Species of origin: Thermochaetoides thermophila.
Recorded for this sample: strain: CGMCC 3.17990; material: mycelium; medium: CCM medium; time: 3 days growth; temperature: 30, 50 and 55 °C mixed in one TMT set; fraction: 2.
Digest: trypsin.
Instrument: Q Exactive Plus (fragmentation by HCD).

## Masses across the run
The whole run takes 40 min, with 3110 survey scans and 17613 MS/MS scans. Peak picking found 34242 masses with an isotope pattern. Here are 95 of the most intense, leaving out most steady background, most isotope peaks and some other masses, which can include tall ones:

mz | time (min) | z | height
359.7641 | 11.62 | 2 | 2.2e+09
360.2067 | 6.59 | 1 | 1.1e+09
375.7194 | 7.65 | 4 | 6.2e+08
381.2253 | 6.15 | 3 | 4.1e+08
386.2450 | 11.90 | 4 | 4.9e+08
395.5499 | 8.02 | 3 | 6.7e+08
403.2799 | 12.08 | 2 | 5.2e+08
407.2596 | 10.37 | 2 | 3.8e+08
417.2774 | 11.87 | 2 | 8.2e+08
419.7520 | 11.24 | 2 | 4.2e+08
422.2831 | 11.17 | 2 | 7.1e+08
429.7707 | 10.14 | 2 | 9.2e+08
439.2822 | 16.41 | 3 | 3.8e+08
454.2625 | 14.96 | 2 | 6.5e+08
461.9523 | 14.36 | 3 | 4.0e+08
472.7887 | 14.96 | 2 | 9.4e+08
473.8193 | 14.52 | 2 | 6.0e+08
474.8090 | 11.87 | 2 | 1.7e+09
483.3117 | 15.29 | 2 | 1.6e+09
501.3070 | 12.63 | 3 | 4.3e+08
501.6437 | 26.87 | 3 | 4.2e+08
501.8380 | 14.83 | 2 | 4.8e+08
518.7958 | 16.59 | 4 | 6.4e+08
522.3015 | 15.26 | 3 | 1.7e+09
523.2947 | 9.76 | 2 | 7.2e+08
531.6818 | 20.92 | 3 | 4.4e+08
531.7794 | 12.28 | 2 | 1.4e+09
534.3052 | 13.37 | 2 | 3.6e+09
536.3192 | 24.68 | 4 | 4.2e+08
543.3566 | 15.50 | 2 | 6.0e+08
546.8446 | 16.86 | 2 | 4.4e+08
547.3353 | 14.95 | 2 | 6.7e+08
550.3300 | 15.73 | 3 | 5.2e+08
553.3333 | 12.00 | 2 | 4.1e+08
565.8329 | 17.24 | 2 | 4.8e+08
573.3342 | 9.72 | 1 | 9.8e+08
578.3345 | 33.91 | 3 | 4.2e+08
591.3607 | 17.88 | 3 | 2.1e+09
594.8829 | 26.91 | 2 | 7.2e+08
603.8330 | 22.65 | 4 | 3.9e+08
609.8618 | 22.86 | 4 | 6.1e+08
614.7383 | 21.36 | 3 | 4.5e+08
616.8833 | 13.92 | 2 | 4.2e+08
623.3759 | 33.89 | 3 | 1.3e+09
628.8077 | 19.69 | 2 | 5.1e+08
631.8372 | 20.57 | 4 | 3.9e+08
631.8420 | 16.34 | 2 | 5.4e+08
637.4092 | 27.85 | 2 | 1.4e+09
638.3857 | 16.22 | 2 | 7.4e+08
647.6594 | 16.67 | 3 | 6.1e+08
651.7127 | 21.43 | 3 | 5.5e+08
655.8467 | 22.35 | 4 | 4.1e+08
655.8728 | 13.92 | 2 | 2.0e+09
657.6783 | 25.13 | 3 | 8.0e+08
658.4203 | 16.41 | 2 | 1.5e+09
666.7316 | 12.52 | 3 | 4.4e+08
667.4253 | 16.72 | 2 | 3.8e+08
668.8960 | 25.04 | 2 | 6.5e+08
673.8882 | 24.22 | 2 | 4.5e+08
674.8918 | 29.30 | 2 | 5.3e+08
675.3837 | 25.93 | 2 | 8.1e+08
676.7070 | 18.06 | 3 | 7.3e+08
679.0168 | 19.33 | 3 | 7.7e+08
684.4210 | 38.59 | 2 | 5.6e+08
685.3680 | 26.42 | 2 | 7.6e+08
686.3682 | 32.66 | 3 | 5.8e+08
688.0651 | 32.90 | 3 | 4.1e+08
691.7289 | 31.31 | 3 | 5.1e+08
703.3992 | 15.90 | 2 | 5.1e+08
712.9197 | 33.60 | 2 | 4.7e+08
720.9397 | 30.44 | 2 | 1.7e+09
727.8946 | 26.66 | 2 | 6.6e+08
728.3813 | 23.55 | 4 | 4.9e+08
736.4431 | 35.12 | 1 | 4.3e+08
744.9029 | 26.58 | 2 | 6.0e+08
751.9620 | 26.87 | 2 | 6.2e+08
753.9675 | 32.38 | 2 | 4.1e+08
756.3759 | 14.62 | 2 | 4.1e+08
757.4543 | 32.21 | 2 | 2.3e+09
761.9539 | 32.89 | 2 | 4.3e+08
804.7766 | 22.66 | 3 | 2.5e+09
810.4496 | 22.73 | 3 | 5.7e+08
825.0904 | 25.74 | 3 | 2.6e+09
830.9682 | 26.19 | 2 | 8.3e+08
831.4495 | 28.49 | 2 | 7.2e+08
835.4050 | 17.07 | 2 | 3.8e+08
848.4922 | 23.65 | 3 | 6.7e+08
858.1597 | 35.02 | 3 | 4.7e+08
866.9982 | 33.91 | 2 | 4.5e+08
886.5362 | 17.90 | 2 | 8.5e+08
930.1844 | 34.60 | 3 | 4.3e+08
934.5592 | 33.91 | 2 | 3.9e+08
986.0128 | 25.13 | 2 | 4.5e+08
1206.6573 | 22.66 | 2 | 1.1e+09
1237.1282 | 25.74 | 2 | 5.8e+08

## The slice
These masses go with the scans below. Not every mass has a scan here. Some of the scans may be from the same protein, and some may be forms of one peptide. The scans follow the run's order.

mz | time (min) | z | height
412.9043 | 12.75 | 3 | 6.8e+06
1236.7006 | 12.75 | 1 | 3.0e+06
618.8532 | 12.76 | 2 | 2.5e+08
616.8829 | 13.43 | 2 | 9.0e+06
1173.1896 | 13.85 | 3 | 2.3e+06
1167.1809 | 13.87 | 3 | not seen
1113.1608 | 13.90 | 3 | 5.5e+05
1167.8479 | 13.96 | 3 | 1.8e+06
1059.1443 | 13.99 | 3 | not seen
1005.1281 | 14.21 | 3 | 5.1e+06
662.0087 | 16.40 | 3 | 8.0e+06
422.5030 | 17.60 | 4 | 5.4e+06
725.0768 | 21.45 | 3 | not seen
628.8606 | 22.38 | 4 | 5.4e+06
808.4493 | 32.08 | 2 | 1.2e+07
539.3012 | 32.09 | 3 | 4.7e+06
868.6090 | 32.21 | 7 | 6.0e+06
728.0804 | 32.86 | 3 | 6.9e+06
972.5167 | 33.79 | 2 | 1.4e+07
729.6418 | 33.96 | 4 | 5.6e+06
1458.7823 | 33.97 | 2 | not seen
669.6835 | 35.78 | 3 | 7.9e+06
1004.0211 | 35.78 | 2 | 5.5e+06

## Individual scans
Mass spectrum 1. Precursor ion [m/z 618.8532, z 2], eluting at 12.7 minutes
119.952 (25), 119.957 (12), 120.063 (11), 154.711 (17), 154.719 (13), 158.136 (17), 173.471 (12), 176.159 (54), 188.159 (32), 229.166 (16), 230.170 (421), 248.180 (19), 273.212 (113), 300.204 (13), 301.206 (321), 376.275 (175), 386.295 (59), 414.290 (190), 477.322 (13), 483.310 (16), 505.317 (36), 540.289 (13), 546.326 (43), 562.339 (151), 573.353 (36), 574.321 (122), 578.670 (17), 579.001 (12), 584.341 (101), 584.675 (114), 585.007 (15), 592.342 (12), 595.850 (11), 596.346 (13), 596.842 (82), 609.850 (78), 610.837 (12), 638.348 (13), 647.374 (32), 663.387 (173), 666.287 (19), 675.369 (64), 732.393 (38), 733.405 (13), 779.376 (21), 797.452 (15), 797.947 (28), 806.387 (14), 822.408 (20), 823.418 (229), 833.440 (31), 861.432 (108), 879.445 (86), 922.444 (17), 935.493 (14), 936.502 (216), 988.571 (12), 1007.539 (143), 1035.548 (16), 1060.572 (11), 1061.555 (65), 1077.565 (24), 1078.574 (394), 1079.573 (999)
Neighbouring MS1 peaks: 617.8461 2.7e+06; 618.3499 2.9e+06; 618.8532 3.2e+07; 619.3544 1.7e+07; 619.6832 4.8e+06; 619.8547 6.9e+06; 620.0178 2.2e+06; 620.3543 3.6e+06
Candidates: {"(+229.16)-ALC(+57.02)TGEK(+229.16)": "99%"}
Source protein: peptidylprolyl isomerase (CTHT_0046150, G0S9J9, Chaetomium thermophilum)
Peak annotations:
| m/z | ion |
|---|---|
| 230.17 | tag ion |
| 301.21 | b1 |
| 823.42 | y5 |
| 936.50 | y6 |
| 414.29 | b2 |
| 376.28 | y1 |
| 663.39 | y4 |
| 562.34 | y3 |
| 574.32 | b3 |
| 273.21 | a1 |
| 861.43 | b6 |
| 609.85 | prec-H2O²⁺ |
| 675.37 | b4 |
| 386.30 | a2 |
| 546.33 | a3 |
| 732.39 | b5 |
| 505.32 | y2 |
| 647.37 | a4 |
| 833.44 | a6 |
| 806.39 | y5-NH3 |

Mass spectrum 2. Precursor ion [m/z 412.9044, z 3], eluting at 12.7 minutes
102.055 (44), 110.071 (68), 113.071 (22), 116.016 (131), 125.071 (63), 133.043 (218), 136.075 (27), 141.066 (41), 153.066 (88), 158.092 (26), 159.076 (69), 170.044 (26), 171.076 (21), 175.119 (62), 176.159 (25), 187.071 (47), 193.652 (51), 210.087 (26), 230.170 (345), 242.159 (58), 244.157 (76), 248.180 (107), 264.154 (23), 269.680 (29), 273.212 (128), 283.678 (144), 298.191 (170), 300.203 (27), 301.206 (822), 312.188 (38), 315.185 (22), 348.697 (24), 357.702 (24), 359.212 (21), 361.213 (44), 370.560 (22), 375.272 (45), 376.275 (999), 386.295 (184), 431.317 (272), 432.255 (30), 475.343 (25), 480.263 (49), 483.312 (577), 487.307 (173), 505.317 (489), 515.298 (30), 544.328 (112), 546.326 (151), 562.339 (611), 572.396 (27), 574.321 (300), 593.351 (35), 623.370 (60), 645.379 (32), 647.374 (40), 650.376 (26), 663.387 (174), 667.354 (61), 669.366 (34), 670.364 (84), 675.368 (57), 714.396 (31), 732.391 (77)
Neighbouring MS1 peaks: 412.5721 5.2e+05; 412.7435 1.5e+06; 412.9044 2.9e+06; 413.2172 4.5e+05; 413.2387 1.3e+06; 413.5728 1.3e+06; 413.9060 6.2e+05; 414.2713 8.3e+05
Same neutral mass as scan 1, in a different charge state and at about the same time. Shared peaks include that scan's b1, b3, b4, b5, y1, y2, y3 and y4.
Candidates: {"(+229.16)-ALC(+57.02)TGEK(+229.16)": "95%"}
Source protein: peptidylprolyl isomerase (CTHT_0046150, G0S9J9, Chaetomium thermophilum)
Peak annotations:
| m/z | ion |
|---|---|
| 376.28 | y1 |
| 301.21 | b1 |
| 562.34 | y3 |
| 505.32 | y2 |
| 230.17 | tag ion |
| 574.32 | b3 |
| 133.04 | imm(C(cam)) |
| 386.30 | a2 |
| 663.39 | y4 |
| 487.31 | y2-H2O |
| 546.33 | a3 |
| 273.21 | a1 |
| 544.33 | y3-H2O |
| 732.39 | b5 |
| 244.16 | y2-H2O²⁺ |
| 159.08 | int TG |
| 675.37 | b4 |
| 187.07 | int GE |
| 102.06 | imm(E) |
| 141.07 | int TG-H2O |
| 647.37 | a4 |
| 645.38 | y4-H2O |

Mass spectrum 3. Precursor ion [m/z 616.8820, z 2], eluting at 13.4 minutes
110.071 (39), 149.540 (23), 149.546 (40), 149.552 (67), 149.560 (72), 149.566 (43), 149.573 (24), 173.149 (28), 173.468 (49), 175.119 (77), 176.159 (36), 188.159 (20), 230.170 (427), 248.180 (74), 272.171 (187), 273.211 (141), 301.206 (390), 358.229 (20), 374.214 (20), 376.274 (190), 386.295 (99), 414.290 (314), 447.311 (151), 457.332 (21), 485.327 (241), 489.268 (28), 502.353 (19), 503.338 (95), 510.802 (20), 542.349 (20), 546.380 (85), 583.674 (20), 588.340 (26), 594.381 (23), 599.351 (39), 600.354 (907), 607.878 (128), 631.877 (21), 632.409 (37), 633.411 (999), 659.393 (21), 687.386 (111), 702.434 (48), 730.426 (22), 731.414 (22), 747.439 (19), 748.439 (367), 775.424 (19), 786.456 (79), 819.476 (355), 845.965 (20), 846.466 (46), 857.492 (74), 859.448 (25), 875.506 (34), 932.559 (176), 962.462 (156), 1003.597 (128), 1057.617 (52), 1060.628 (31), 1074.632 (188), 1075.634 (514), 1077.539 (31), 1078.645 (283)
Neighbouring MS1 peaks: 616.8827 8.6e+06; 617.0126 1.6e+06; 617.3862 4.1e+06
Candidates: {"(+229.16)-AIAN(+0.98)SVAK(+229.16)": "99%"}
Source protein: Peptide hydrolase (CTHT_0000910, G0RYX4, Chaetomium thermophilum)
Peak annotations:
| m/z | ion |
|---|---|
| 633.41 | y4 |
| 600.35 | b4 |
| 230.17 | tag ion |
| 301.21 | b1 |
| 748.44 | y5 |
| 819.48 | y6 |
| 414.29 | b2 |
| 485.33 | b3 |
| 376.27 | y1 |
| 932.56 | y7 |
| 447.31 | y2 |
| 273.21 | a1 |
| 607.88 | prec-H2O²⁺ |
| 687.39 | b5 |
| 386.30 | a2 |
| 546.38 | y3 |
| 786.46 | b6 |
| 857.49 | b7 |
| 730.43 | y5-H2O |
| 731.41 | y5-NH3 |
| 457.33 | a3 |
| 659.39 | a5 |

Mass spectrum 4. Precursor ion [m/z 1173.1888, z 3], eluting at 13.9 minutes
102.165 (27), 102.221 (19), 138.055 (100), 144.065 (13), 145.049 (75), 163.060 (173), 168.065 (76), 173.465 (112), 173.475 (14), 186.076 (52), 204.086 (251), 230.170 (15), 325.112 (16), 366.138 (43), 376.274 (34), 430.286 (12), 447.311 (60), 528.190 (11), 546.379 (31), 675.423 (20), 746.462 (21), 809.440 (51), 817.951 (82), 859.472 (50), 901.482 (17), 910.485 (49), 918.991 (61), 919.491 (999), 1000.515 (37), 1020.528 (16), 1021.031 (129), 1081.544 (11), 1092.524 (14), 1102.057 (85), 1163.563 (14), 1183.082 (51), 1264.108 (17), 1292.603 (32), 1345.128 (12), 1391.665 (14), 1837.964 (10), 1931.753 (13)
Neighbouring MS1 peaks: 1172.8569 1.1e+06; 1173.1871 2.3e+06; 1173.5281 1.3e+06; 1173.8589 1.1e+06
Candidates: {"(+229.16)-SLNESEAEVAK(+229.16) plus an N-glycan near 1882 Da; its composition is open, taking the precursor as the M+1 isotope peak": "90%"}
Source protein: Peptide hydrolase (CTHT_0000910, G0RYX4, Chaetomium thermophilum)
Peak annotations:
| m/z | ion |
|---|---|
| 919.49 | Y1²⁺ |
| 204.09 | HexNAc |
| 1021.03 | Y2²⁺ |
| 138.06 | HexNAc fragment |
| 1102.06 | Y3²⁺ |
| 817.95 | Y0²⁺ |
| 168.07 | HexNAc-2H2O |
| 447.31 | y2 |
| 186.08 | HexNAc-H2O |
| 1183.08 | Y4²⁺ |
| 366.14 | HexHexNAc |
| 376.27 | y1 |
| 546.38 | y3 |
| 746.46 | y5 |
| 675.42 | y4 |
| 1264.11 | Y5²⁺ |
| 230.17 | tag ion |
| 144.07 | HexNAc fragment |
| 430.29 | b2 |
| 528.19 | Hex2HexNAc |
| 1837.96 | Y1 |

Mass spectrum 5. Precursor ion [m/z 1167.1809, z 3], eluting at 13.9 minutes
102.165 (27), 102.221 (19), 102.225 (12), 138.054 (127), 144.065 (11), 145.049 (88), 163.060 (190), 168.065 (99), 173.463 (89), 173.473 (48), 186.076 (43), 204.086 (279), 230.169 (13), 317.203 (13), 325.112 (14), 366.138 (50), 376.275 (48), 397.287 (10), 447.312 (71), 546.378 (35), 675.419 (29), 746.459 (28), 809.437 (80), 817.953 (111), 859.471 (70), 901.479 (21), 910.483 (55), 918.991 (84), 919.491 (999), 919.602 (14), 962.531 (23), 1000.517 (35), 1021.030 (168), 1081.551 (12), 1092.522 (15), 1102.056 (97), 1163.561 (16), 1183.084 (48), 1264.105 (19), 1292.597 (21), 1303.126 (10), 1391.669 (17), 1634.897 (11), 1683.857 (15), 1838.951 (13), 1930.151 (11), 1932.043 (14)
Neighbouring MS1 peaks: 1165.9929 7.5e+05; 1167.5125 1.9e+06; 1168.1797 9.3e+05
Candidates: {"(+229.16)-SLN(+1864.63)ESEAEVAK(+229.16)": "90%"}
Source protein: Peptide hydrolase (CTHT_0000910, G0RYX4, Chaetomium thermophilum)
Peak annotations:
| m/z | ion |
|---|---|
| 919.49 | Y1²⁺ |
| 204.09 | HexNAc |
| 1021.03 | Y2²⁺ |
| 138.05 | HexNAc fragment |
| 817.95 | Y0²⁺ |
| 168.07 | HexNAc-2H2O |
| 1102.06 | Y3²⁺ |
| 447.31 | y2 |
| 366.14 | HexHexNAc |
| 1183.08 | Y4²⁺ |
| 376.28 | y1 |
| 186.08 | HexNAc-H2O |
| 546.38 | y3 |
| 675.42 | y4 |
| 746.46 | y5 |
| 962.53 | y7 |
| 1264.11 | Y5²⁺ |
| 230.17 | tag ion |
| 317.20 | b1 |
| 1634.90 | Y0 |
| 144.07 | HexNAc fragment |

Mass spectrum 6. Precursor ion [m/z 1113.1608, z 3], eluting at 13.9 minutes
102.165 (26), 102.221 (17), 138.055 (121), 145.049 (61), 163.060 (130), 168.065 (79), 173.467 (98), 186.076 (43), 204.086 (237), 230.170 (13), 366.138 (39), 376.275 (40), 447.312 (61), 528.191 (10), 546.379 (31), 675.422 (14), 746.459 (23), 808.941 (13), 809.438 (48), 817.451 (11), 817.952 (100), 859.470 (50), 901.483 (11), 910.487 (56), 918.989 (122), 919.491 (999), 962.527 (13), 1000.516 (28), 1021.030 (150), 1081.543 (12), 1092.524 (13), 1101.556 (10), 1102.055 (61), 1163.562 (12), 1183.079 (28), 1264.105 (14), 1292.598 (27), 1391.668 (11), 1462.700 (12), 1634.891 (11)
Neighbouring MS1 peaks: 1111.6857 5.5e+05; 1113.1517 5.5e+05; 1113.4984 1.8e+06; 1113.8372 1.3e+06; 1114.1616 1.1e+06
Candidates: {"(+229.16)-SLN(+1702.58)ESEAEVAK(+229.16)": "90%"}
Source protein: Peptide hydrolase (CTHT_0000910, G0RYX4, Chaetomium thermophilum)
Peak annotations:
| m/z | ion |
|---|---|
| 919.49 | Y1²⁺ |
| 204.09 | HexNAc |
| 1021.03 | Y2²⁺ |
| 138.06 | HexNAc fragment |
| 817.95 | Y0²⁺ |
| 168.07 | HexNAc-2H2O |
| 447.31 | y2 |
| 1102.06 | Y3²⁺ |
| 186.08 | HexNAc-H2O |
| 376.28 | y1 |
| 366.14 | HexHexNAc |
| 546.38 | y3 |
| 1183.08 | Y4²⁺ |
| 746.46 | y5 |
| 1264.11 | Y5²⁺ |
| 675.42 | y4 |
| 962.53 | y7 |
| 230.17 | tag ion |
| 1634.89 | Y0 |
| 528.19 | Hex2HexNAc |

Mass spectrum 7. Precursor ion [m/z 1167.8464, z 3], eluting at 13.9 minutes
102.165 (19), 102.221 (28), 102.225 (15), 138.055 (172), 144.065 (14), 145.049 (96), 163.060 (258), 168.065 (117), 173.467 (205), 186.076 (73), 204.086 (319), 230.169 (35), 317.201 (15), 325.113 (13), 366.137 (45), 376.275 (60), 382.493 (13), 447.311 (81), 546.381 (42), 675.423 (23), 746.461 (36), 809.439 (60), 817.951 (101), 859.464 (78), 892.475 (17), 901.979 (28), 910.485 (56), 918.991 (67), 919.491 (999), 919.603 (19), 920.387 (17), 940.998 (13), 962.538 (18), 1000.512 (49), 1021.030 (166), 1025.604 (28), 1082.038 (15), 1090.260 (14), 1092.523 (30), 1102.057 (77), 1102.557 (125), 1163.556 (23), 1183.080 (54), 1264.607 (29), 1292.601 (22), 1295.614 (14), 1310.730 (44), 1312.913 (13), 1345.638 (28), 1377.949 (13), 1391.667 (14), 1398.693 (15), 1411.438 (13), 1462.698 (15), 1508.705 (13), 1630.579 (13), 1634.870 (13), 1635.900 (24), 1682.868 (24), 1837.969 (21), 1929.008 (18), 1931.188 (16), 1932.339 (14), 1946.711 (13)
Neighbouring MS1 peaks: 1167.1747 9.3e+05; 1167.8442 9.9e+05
Candidates: {"(+229.16)-SLN(+1864.63)ESEAEVAK(+229.16) isolated at M+2": "90%"}
Source protein: Peptide hydrolase (CTHT_0000910, G0RYX4, Chaetomium thermophilum)
Peak annotations:
| m/z | ion |
|---|---|
| 919.49 | Y1²⁺ |
| 204.09 | HexNAc |
| 138.06 | HexNAc fragment |
| 1021.03 | Y2²⁺ |
| 1102.56 | Y3²⁺ iso1 |
| 168.07 | HexNAc-2H2O |
| 817.95 | Y0²⁺ |
| 447.31 | y2 |
| 1102.06 | Y3²⁺ |
| 186.08 | HexNAc-H2O |
| 376.28 | y1 |
| 1183.08 | Y4²⁺ |
| 366.14 | HexHexNAc |
| 546.38 | y3 |
| 746.46 | y5 |
| 230.17 | tag ion |
| 675.42 | y4 |
| 1837.97 | Y1 |
| 962.54 | y7 |
| 317.20 | b1 |
| 144.07 | HexNAc fragment |

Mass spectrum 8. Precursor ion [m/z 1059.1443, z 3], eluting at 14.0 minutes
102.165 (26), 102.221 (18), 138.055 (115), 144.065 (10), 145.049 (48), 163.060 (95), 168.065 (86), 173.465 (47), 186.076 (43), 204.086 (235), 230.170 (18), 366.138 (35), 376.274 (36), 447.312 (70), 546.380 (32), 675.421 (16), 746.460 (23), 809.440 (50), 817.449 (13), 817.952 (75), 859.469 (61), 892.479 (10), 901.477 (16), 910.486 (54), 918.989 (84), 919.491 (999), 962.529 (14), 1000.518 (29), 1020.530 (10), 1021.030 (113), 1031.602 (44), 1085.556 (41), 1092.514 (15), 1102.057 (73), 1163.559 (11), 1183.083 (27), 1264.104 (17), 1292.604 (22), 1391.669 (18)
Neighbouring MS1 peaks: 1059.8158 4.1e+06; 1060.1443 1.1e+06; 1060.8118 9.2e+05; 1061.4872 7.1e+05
Candidates: {"(+229.16)-SLN(+1540.53)ESEAEVAK(+229.16)": "90%"}
Source protein: Peptide hydrolase (CTHT_0000910, G0RYX4, Chaetomium thermophilum)
Peak annotations:
| m/z | ion |
|---|---|
| 919.49 | Y1²⁺ |
| 204.09 | HexNAc |
| 138.06 | HexNAc fragment |
| 1021.03 | Y2²⁺ |
| 168.07 | HexNAc-2H2O |
| 817.95 | Y0²⁺ |
| 1102.06 | Y3²⁺ |
| 447.31 | y2 |
| 186.08 | HexNAc-H2O |
| 376.27 | y1 |
| 366.14 | HexHexNAc |
| 546.38 | y3 |
| 1183.08 | Y4²⁺ |
| 746.46 | y5 |
| 230.17 | tag ion |
| 1264.10 | Y5²⁺ |
| 675.42 | y4 |
| 962.53 | y7 |
| 144.07 | HexNAc fragment |

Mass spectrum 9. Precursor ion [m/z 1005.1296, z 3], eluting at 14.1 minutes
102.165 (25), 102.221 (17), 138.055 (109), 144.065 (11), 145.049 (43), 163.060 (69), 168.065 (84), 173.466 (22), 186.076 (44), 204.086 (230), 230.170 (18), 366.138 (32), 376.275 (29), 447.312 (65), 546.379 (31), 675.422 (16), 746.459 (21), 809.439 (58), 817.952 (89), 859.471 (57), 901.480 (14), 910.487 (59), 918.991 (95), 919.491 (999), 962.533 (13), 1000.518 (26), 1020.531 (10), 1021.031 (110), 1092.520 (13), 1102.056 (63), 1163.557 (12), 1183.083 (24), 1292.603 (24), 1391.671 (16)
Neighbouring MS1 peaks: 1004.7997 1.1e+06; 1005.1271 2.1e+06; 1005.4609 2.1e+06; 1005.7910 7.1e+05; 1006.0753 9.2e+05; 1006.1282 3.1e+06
Candidates: {"(+229.16)-SLN(+1378.48)ESEAEVAK(+229.16)": "90%"}
Source protein: Peptide hydrolase (CTHT_0000910, G0RYX4, Chaetomium thermophilum)
Peak annotations:
| m/z | ion |
|---|---|
| 919.49 | Y1²⁺ |
| 204.09 | HexNAc |
| 1021.03 | Y2²⁺ |
| 138.06 | HexNAc fragment |
| 817.95 | Y0²⁺ |
| 168.07 | HexNAc-2H2O |
| 447.31 | y2 |
| 1102.06 | Y3²⁺ |
| 186.08 | HexNAc-H2O |
| 366.14 | HexHexNAc |
| 546.38 | y3 |
| 376.28 | y1 |
| 1183.08 | Y4²⁺ |
| 746.46 | y5 |
| 230.17 | tag ion |
| 675.42 | y4 |
| 962.53 | y7 |
| 144.07 | HexNAc fragment |

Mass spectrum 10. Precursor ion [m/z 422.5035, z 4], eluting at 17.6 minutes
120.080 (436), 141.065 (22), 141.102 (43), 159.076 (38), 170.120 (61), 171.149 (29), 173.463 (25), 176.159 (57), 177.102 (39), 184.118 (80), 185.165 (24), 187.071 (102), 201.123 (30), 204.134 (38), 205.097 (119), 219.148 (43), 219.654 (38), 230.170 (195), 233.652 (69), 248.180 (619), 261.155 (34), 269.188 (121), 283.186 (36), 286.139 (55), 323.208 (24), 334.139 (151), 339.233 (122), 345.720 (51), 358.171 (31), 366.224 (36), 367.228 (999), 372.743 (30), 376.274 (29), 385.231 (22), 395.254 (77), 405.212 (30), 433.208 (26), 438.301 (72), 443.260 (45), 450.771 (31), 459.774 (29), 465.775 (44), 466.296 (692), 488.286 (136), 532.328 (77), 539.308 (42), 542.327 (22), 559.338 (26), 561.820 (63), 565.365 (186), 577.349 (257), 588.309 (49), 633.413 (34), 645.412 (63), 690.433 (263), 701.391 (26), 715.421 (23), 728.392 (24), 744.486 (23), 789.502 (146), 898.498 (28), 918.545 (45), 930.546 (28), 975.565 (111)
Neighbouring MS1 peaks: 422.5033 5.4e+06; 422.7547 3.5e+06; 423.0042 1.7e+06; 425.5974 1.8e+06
Candidates: unidentified

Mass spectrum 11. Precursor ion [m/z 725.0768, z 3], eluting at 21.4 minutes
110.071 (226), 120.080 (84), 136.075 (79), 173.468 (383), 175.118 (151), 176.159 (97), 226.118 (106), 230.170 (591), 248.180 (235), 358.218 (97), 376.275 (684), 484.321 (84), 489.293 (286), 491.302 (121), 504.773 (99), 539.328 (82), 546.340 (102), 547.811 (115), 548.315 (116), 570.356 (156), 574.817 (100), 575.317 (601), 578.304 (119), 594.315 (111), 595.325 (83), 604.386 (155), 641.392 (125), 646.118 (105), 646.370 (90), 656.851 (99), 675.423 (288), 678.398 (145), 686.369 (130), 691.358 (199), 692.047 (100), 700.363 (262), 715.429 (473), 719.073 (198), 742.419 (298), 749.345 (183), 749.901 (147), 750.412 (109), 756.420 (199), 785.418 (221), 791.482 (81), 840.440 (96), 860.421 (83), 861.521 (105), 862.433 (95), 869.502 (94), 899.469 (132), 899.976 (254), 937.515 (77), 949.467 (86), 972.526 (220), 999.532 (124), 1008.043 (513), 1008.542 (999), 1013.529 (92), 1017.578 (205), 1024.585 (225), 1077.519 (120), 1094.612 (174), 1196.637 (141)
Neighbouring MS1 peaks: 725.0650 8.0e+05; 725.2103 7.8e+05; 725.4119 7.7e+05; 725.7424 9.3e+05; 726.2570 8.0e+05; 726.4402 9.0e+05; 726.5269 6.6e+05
Candidates: {"(+229.16)-AFK(+229.16)D(+57.02)GDYSVALDK(+229.16)": "70%"}
Source protein: peptidylprolyl isomerase (CTHT_0046150, G0S9J9, Chaetomium thermophilum), if the peptide is right
Peak annotations:
| m/z | ion |
|---|---|
| 376.28 | y1 |
| 575.32 | b6²⁺ |
| 230.17 | tag ion |
| 675.42 | y4 |
| 489.29 | b4²⁺ |
| 700.36 | b8²⁺ |
| 899.98 | b12²⁺ iso1 |
| 1024.59 | y7 |
| 785.42 | b10²⁺ |
| 1017.58 | b5-NH3 |
| 691.36 | b8-H2O²⁺ |
| 719.07 | prec-H2O³⁺ |
| 604.39 | y3 |
| 749.90 | b9²⁺ |
| 1196.64 | y9 |
| 899.47 | b12²⁺ |
| 491.30 | y2 |
| 861.52 | y6 |
| 656.85 | b7²⁺ |
| 120.08 | imm(F) |
| 136.08 | imm(Y) |

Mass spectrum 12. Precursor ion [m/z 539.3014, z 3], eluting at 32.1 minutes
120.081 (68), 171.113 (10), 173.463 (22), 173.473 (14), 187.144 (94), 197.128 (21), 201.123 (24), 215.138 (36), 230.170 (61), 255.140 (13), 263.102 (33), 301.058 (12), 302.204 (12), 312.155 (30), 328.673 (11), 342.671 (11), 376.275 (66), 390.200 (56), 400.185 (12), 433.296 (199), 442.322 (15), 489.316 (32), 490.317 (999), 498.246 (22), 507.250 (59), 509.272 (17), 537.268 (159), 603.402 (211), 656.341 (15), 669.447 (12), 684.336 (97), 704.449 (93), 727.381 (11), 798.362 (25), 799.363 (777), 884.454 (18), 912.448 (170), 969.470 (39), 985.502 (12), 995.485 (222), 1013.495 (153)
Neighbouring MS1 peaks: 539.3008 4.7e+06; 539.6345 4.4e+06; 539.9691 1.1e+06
Candidates: {"(+229.16)-C(+57.02)FFDITIGGK(+229.16)": "99%"}
Source protein: peptidylprolyl isomerase (CTHT_0046150, G0S9J9, Chaetomium thermophilum)
Peak annotations:
| m/z | ion |
|---|---|
| 490.32 | y3 |
| 799.36 | b4 |
| 995.49 | b6-H2O |
| 603.40 | y4 |
| 433.30 | y2 |
| 912.45 | b5 |
| 537.27 | b2 |
| 1013.50 | b6 |
| 684.34 | b3 |
| 187.14 | int IT-CO |
| 704.45 | y5 |
| 120.08 | imm(F) |
| 376.28 | y1 |
| 230.17 | tag ion |
| 390.20 | b1 |
| 215.14 | int IT |
| 263.10 | int FD |
| 197.13 | int IT-H2O |
| 884.45 | a5 |
| 509.27 | a2 |
| 656.34 | a3 |
| 302.20 | y4²⁺ |
| 985.50 | a6 |
| 171.11 | int IG |

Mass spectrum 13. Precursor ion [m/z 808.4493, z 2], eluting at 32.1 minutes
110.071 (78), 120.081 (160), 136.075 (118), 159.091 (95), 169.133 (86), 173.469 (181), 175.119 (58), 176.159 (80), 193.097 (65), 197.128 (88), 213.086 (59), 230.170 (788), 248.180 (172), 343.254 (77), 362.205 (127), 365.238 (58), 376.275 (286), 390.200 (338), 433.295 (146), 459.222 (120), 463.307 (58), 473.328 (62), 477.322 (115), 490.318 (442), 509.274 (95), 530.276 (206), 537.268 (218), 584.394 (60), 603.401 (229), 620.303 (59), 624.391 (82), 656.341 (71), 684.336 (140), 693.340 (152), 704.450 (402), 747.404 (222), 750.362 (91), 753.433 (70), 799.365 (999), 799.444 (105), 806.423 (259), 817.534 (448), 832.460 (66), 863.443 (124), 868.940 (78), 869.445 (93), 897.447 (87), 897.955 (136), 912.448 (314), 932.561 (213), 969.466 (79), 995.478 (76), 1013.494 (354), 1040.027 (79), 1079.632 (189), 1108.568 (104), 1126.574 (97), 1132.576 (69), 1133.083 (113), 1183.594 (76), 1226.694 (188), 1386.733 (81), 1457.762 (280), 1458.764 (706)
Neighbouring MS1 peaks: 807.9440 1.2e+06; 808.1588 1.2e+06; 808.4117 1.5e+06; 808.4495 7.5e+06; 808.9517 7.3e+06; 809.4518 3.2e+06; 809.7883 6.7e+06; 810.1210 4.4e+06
The same neutral mass as scan 12, at another charge and at about the same time. The peaks in common include that scan's b4, b5, b6, y1, y2, y3, y4 and y5.
Candidates: {"(+229.16)-C(+57.02)FFDITIGGK(+229.16)": "99%"}
Source protein: peptidylprolyl isomerase (CTHT_0046150, G0S9J9, Chaetomium thermophilum)
Peak annotations:
| m/z | ion |
|---|---|
| 799.37 | b4 |
| 230.17 | tag ion |
| 817.53 | y6 |
| 490.32 | y3 |
| 704.45 | y5 |
| 1013.49 | b6 |
| 390.20 | b1 |
| 912.45 | b5 |
| 376.28 | y1 |
| 603.40 | y4 |
| 537.27 | b2 |
| 932.56 | y7 |
| 1079.63 | y8 |
| 1226.69 | y9 |
| 120.08 | imm(F) |
| 433.30 | y2 |
| 684.34 | b3 |
| 362.21 | a1 |
| 799.44 | prec-H2O²⁺ |
| 1108.57 | b7-H2O |
| 1126.57 | b7 |
| 509.27 | a2 |
| 995.48 | b6-H2O |
| 1183.59 | b8 |
| 656.34 | a3 |

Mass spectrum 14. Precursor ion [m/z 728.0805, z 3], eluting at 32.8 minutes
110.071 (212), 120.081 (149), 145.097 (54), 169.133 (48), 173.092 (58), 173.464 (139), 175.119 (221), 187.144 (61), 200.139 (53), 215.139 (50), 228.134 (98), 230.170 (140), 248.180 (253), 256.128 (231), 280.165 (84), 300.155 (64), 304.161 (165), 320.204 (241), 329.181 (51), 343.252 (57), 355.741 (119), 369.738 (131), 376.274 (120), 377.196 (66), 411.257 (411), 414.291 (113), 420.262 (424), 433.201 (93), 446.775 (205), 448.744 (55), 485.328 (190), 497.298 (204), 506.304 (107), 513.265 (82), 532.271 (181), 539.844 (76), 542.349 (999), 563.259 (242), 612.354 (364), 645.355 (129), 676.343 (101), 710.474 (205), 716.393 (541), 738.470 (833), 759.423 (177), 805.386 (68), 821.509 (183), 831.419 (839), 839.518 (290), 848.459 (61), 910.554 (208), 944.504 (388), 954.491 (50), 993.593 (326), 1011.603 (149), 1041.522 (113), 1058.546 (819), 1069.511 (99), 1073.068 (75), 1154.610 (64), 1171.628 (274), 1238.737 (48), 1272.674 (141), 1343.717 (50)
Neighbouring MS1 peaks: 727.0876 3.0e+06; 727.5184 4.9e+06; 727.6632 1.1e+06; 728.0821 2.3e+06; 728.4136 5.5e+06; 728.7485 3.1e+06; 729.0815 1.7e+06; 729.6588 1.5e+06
Candidates: {"(+229.16)-LAAGPVTATLNIDAIVEER": "99%"}
Source protein: Peptide hydrolase (CTHT_0000910, G0RYX4, Chaetomium thermophilum)
Peak annotations:
| m/z | ion |
|---|---|
| 542.35 | b4 |
| 831.42 | y7 |
| 738.47 | b6 |
| 1058.55 | y9 |
| 716.39 | y6 |
| 944.50 | y8 |
| 993.59 | b9-H2O |
| 839.52 | b7 |
| 1171.63 | y10 |
| 175.12 | y1 |
| 910.55 | b8 |
| 710.47 | a6 |
| 485.33 | b3 |
| 821.51 | b7-H2O |
| 532.27 | y4 |
| 304.16 | y2 |
| 1011.60 | b9 |
| 1272.67 | y11 |
| 230.17 | tag ion |
| 645.36 | y5 |
| 414.29 | b2 |
| 1041.52 | y9-NH3 |
| 228.13 | int LN |
| 433.20 | y3 |
| 1154.61 | y10-NH3 |
| 300.16 | int IDA |
| 187.14 | int TL-CO |
| 173.09 | int TA |
| 343.25 | b1 |
| 145.10 | int TA-CO |
| 200.14 | int LN-CO |
| 329.18 | int TLN |
| 1343.72 | y12 |
| 215.14 | int TL |
| 1238.74 | b11 |

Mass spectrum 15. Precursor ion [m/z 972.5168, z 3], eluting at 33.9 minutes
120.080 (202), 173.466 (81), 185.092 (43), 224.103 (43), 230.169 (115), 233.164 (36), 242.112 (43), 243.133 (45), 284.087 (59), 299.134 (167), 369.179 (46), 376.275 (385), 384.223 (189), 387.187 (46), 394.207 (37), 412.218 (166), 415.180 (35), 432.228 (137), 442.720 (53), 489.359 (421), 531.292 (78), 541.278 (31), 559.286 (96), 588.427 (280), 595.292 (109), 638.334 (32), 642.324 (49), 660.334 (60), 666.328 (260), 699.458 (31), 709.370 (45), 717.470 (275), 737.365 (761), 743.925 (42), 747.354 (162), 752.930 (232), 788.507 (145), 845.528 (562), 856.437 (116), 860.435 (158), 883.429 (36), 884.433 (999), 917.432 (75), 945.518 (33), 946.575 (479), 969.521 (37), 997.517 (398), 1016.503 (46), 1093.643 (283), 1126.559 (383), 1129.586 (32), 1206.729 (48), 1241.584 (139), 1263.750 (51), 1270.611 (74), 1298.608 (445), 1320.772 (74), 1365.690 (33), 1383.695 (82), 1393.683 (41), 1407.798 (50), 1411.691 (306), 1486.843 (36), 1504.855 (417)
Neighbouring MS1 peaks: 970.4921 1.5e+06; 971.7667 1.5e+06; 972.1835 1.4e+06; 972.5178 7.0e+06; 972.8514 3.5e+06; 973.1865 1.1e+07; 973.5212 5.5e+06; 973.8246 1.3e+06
Candidates: {"(+229.16)-SDYAAFIEN(+0.98)GIPSGGLFTGAEVLK(+229.16)": "90%"}
Source protein: Peptide hydrolase (CTHT_0000910, G0RYX4, Chaetomium thermophilum)
Peak annotations:
| m/z | ion |
|---|---|
| 884.43 | b6 |
| 737.37 | b5 |
| 845.53 | y6 |
| 946.58 | y7 |
| 1298.61 | b10 |
| 489.36 | y2 |
| 1504.86 | y13 |
| 997.52 | b7 |
| 376.28 | y1 |
| 1126.56 | b8 |
| 1411.69 | b11 |
| 1093.64 | y8 |
| 588.43 | y3 |
| 717.47 | y4 |
| 666.33 | b4 |
| 752.93 | y13²⁺ |
| 120.08 | imm(F) |
| 299.13 | int PSGG |
| 412.22 | int PSGGL |
| 788.51 | y5 |
| 1241.58 | b9 |
| 432.23 | b2 |
| 856.44 | a6 |
| 230.17 | tag ion |
| 595.29 | b3 |
| 559.29 | int PSGGLF |
| 1383.70 | a11 |
| 1320.77 | y11 |
| 1270.61 | a10 |
| 1263.75 | y10 |
| 1407.80 | y12 |
| 1206.73 | y9 |
| 709.37 | a5 |
| 243.13 | int IE |
| 242.11 | int PSG |
| 224.10 | int PSG-H2O |
| 185.09 | int PS |
| 743.93 | y13-H2O²⁺ |
| 1393.68 | b11-H2O |
| 969.52 | a7 |
| 1486.84 | y13-H2O |
| 415.18 | int IEN(+0.98)G |
| 638.33 | a4 |
| 699.46 | y4-H2O |

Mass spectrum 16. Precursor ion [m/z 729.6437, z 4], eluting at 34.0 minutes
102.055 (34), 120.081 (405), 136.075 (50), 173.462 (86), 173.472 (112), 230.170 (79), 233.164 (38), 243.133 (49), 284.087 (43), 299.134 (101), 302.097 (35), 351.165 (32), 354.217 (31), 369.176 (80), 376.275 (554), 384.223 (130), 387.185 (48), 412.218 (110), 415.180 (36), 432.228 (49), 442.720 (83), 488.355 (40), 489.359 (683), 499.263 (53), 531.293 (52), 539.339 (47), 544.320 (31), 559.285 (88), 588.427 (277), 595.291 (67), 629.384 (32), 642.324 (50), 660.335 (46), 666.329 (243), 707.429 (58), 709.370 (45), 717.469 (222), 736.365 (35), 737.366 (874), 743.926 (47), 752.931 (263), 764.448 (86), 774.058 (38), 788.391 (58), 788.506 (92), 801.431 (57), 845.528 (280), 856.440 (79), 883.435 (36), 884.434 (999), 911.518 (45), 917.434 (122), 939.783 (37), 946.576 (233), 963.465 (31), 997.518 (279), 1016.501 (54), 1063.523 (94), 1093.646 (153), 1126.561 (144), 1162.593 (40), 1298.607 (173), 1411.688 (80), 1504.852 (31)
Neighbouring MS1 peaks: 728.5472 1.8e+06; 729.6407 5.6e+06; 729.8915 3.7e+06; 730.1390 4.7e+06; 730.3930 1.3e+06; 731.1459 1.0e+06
Same neutral mass as scan 15, in a different charge state and at about the same time. Shared peaks include that scan's y3, y4, y5, y6, y7, y8, y13 and y13²⁺.
Candidates: {"(+229.16)-SDYAAFIEN(+0.98)GIPSGGLFTGAEVLK(+229.16)": "90%"}
Source protein: Peptide hydrolase (CTHT_0000910, G0RYX4, Chaetomium thermophilum)
Peak annotations:
| m/z | ion |
|---|---|
| 884.43 | b6 |
| 737.37 | b5 |
| 489.36 | y2 |
| 376.28 | y1 |
| 120.08 | imm(F) |
| 845.53 | y6 |
| 997.52 | b7 |
| 588.43 | y3 |
| 752.93 | y13²⁺ |
| 666.33 | b4 |
| 946.58 | y7 |
| 717.47 | y4 |
| 1298.61 | b10 |
| 1093.65 | y8 |
| 1126.56 | b8 |
| 412.22 | int PSGGL |
| 299.13 | int PSGG |
| 788.51 | y5 |
| 559.29 | int PSGGLF |
| 1411.69 | b11 |
| 856.44 | a6 |
| 230.17 | tag ion |
| 595.29 | b3 |
| 136.08 | imm(Y) |
| 243.13 | int IE |
| 432.23 | b2 |
| 743.93 | y13-H2O²⁺ |
| 709.37 | a5 |
| 284.09 | int EN(+0.98)G-H2O |
| 415.18 | int IEN(+0.98)G |
| 302.10 | int EN(+0.98)G |
| 102.06 | imm(E) |
| 1504.85 | y13 |

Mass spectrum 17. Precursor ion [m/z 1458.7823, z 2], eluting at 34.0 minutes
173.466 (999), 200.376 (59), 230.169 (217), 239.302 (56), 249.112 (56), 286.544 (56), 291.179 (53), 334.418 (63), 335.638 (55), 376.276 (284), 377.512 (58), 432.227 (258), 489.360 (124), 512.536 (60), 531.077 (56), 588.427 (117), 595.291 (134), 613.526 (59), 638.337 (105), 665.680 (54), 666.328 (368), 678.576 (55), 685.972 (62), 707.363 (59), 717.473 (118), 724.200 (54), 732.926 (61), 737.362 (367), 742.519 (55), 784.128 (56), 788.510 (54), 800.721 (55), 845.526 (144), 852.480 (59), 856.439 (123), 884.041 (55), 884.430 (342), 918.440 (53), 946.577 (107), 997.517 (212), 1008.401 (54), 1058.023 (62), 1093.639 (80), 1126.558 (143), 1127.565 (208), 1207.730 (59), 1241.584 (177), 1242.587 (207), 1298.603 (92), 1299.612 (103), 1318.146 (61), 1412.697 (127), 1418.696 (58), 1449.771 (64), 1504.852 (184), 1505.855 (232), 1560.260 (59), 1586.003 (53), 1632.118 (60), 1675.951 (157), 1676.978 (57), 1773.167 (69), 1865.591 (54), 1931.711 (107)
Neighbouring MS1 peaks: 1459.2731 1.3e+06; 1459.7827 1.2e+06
Candidates: {"(+229.16)-SDYAAFIEN(+0.98)GIPSGGLFTGAEVLK(+229.16) isolated at M+1": "90%"}
Source protein: Peptide hydrolase (CTHT_0000910, G0RYX4, Chaetomium thermophilum)
Peak annotations:
| m/z | ion |
|---|---|
| 666.33 | b4 |
| 737.36 | b5 |
| 884.43 | b6 |
| 376.28 | y1 |
| 432.23 | b2 |
| 1505.86 | y13 iso1 |
| 230.17 | tag ion |
| 997.52 | b7 |
| 1127.57 | b8 iso1 |
| 1242.59 | b9 iso1 |
| 1504.85 | y13 |
| 1241.58 | b9 |
| 845.53 | y6 |
| 1126.56 | b8 |
| 595.29 | b3 |
| 489.36 | y2 |
| 856.44 | a6 |
| 717.47 | y4 |
| 588.43 | y3 |
| 946.58 | y7 |
| 638.34 | a4 |
| 1299.61 | b10 iso1 |
| 1298.60 | b10 |
| 1093.64 | y8 |
| 1449.77 | prec-NH3²⁺ |
| 788.51 | y5 |

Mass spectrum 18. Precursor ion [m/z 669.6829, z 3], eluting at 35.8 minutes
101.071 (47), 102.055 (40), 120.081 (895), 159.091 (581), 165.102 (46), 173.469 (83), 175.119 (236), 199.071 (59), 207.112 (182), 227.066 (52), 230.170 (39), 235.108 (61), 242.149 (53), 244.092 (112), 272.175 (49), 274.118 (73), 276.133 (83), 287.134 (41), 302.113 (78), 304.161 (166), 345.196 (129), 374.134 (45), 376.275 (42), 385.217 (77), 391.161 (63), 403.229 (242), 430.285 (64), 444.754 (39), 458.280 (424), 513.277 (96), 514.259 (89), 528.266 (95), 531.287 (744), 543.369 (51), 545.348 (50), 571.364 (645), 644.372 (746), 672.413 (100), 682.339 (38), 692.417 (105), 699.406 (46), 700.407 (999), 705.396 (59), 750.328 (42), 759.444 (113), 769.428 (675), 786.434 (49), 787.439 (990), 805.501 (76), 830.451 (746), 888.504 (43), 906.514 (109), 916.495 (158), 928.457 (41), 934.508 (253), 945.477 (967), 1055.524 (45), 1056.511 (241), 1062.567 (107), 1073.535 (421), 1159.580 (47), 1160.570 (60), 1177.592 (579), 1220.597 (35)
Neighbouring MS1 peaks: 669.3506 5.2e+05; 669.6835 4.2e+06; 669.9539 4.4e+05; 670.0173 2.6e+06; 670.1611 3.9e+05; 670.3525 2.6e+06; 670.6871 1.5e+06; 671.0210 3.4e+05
Candidates: {"(+229.16)-DLLESFQDWIQVER": "99%"}
Source protein: ubiquitinyl hydrolase 1 (CTHT_0061210, G0SF90, Chaetomium thermophilum)
Peak annotations:
| m/z | ion |
|---|---|
| 700.41 | b4 |
| 787.44 | b5 |
| 945.48 | y7 |
| 120.08 | imm(F) |
| 644.37 | y5 |
| 830.45 | y6 |
| 531.29 | y4 |
| 769.43 | b5-H2O |
| 571.36 | b3 |
| 159.09 | imm(W) |
| 1177.59 | b8 |
| 458.28 | b2 |
| 1073.54 | y8 |
| 934.51 | b6 |
| 403.23 | y3 |
| 1056.51 | y8-NH3 |
| 175.12 | y1 |
| 207.11 | int SF-CO |
| 304.16 | y2 |
| 916.50 | b6-H2O |
| 345.20 | b1 |
| 759.44 | a5 |
| 244.09 | int QD |
| 906.51 | a6 |
| 1062.57 | b7 |
| 672.41 | a4 |
| 513.28 | y4-H2O |
| 528.27 | y8-H2O²⁺ |
| 514.26 | y4-NH3 |
| 276.13 | int FQ |
| 302.11 | int DW |
| 385.22 | y3-H2O |
| 274.12 | int DW-CO |
| 430.29 | a2 |
| 391.16 | int FQD |
| 235.11 | int SF |
| 1160.57 | b8-NH3 |
| 242.15 | int IQ |
| 543.37 | a3 |
| 101.07 | imm(Q) |
| 1159.58 | b8-H2O |
| 1055.52 | y8-H2O |
| 287.13 | y2-NH3 |
| 928.46 | y7-NH3 |
| 102.06 | imm(E) |
| 230.17 | tag ion |
| 1220.60 | y9 |

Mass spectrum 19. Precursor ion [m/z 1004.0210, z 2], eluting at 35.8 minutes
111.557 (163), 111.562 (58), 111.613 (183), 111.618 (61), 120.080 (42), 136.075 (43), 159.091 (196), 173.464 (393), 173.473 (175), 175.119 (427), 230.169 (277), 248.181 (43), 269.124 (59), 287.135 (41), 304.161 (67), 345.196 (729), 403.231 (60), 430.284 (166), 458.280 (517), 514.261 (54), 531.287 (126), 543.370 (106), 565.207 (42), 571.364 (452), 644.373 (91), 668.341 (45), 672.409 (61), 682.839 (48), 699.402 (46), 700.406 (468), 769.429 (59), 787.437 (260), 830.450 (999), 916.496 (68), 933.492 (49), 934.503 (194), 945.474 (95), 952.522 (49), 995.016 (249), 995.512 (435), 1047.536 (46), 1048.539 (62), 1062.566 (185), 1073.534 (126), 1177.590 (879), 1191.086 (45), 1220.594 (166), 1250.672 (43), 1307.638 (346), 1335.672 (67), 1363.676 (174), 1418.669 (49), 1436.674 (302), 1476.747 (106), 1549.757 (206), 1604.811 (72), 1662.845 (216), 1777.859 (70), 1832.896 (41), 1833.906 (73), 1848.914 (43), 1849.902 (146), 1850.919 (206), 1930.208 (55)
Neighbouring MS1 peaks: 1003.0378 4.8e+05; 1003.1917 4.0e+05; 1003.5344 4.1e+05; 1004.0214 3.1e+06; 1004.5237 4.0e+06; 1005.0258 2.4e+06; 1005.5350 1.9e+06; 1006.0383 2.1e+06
Same neutral mass as scan 18, at another charge and at about the same time. The peaks in common include scan 18's y2, y3, y4, y5, y6, y7, y8 and y9.
Candidates: {"(+229.16)-DLLESFQDWIQVER": "99%"}
Source protein: ubiquitinyl hydrolase 1 (CTHT_0061210, G0SF90, Chaetomium thermophilum)
Peak annotations:
| m/z | ion |
|---|---|
| 830.45 | y6 |
| 1177.59 | b8 |
| 345.20 | b1 |
| 458.28 | b2 |
| 700.41 | b4 |
| 571.36 | b3 |
| 995.51 | prec-NH3²⁺ |
| 175.12 | y1 |
| 1307.64 | y10 |
| 1436.67 | y11 |
| 230.17 | tag ion |
| 787.44 | b5 |
| 995.02 | prec-H2O²⁺ |
| 1662.85 | y13 |
| 1549.76 | y12 |
| 159.09 | imm(W) |
| 934.50 | b6 |
| 1062.57 | b7 |
| 1363.68 | b9 |
| 430.28 | a2 |
| 1220.59 | y9 |
| 1073.53 | y8 |
| 531.29 | y4 |
| 1476.75 | b10 |
| 543.37 | a3 |
| 945.47 | y7 |
| 644.37 | y5 |
| 1604.81 | b11 |
| 916.50 | b6-H2O |
| 1335.67 | a9 |
| 304.16 | y2 |
| 672.41 | a4 |
| 403.23 | y3 |
| 769.43 | b5-H2O |
| 514.26 | y4-NH3 |
| 1418.67 | y11-H2O |
| 120.08 | imm(F) |
| 287.14 | y2-NH3 |

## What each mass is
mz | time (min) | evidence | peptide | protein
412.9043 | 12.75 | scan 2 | (+229.16)-ALC(+57.02)TGEK(+229.16) | peptidylprolyl isomerase (G0S9J9)
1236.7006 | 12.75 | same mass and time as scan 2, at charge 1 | (+229.16)-ALC(+57.02)TGEK(+229.16) | peptidylprolyl isomerase (G0S9J9)
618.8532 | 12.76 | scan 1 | (+229.16)-ALC(+57.02)TGEK(+229.16) | peptidylprolyl isomerase (G0S9J9)
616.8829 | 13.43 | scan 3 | (+229.16)-AIAN(+0.98)SVAK(+229.16) | Peptide hydrolase (G0RYX4)
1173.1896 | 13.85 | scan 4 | (+229.16)-SLNESEAEVAK(+229.16) plus an N-glycan near 1882 Da; its composition is open, taking the precursor as the M+1 isotope peak | Peptide hydrolase (G0RYX4)
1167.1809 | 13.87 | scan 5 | (+229.16)-SLN(+1864.63)ESEAEVAK(+229.16) | Peptide hydrolase (G0RYX4)
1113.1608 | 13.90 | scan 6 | (+229.16)-SLN(+1702.58)ESEAEVAK(+229.16) | Peptide hydrolase (G0RYX4)
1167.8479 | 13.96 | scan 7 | (+229.16)-SLN(+1864.63)ESEAEVAK(+229.16) isolated at M+2 | Peptide hydrolase (G0RYX4)
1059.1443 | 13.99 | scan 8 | (+229.16)-SLN(+1540.53)ESEAEVAK(+229.16) | Peptide hydrolase (G0RYX4)
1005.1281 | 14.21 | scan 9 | (+229.16)-SLN(+1378.48)ESEAEVAK(+229.16) | Peptide hydrolase (G0RYX4)
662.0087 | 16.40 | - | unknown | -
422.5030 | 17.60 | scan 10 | unknown | -
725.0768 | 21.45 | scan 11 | (+229.16)-AFK(+229.16)D(+57.02)GDYSVALDK(+229.16) (uncertain) | peptidylprolyl isomerase (G0S9J9), if the peptide is right
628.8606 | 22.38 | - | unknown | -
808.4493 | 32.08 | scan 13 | (+229.16)-C(+57.02)FFDITIGGK(+229.16) | peptidylprolyl isomerase (G0S9J9)
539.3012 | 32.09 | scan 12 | (+229.16)-C(+57.02)FFDITIGGK(+229.16) | peptidylprolyl isomerase (G0S9J9)
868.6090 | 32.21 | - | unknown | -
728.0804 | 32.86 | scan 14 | (+229.16)-LAAGPVTATLNIDAIVEER | Peptide hydrolase (G0RYX4)
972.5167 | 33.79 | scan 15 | (+229.16)-SDYAAFIEN(+0.98)GIPSGGLFTGAEVLK(+229.16) | Peptide hydrolase (G0RYX4)
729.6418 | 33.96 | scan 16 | (+229.16)-SDYAAFIEN(+0.98)GIPSGGLFTGAEVLK(+229.16) | Peptide hydrolase (G0RYX4)
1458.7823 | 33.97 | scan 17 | (+229.16)-SDYAAFIEN(+0.98)GIPSGGLFTGAEVLK(+229.16) isolated at M+1 | Peptide hydrolase (G0RYX4)
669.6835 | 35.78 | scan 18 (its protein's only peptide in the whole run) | (+229.16)-DLLESFQDWIQVER | ubiquitinyl hydrolase 1 (G0SF90) (rests on one peptide)
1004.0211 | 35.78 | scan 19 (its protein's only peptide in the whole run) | (+229.16)-DLLESFQDWIQVER | ubiquitinyl hydrolase 1 (G0SF90) (rests on one peptide)

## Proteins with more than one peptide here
- Scans 1, 2, 12 and 13: 2 peptides of peptidylprolyl isomerase (CTHT_0046150, G0S9J9, Chaetomium thermophilum). These scans cover residues 20-29 and 52-58 of its 382 residues. Scan 11 may belong here too.
- Scans 3, 4, 5, 6, 7, 8, 9, 14, 15, 16 and 17: 4 peptides of Peptide hydrolase (CTHT_0000910, G0RYX4, Chaetomium thermophilum). These scans cover residues 216-234, 316-326, 388-411 and 452-459 of its 509 residues.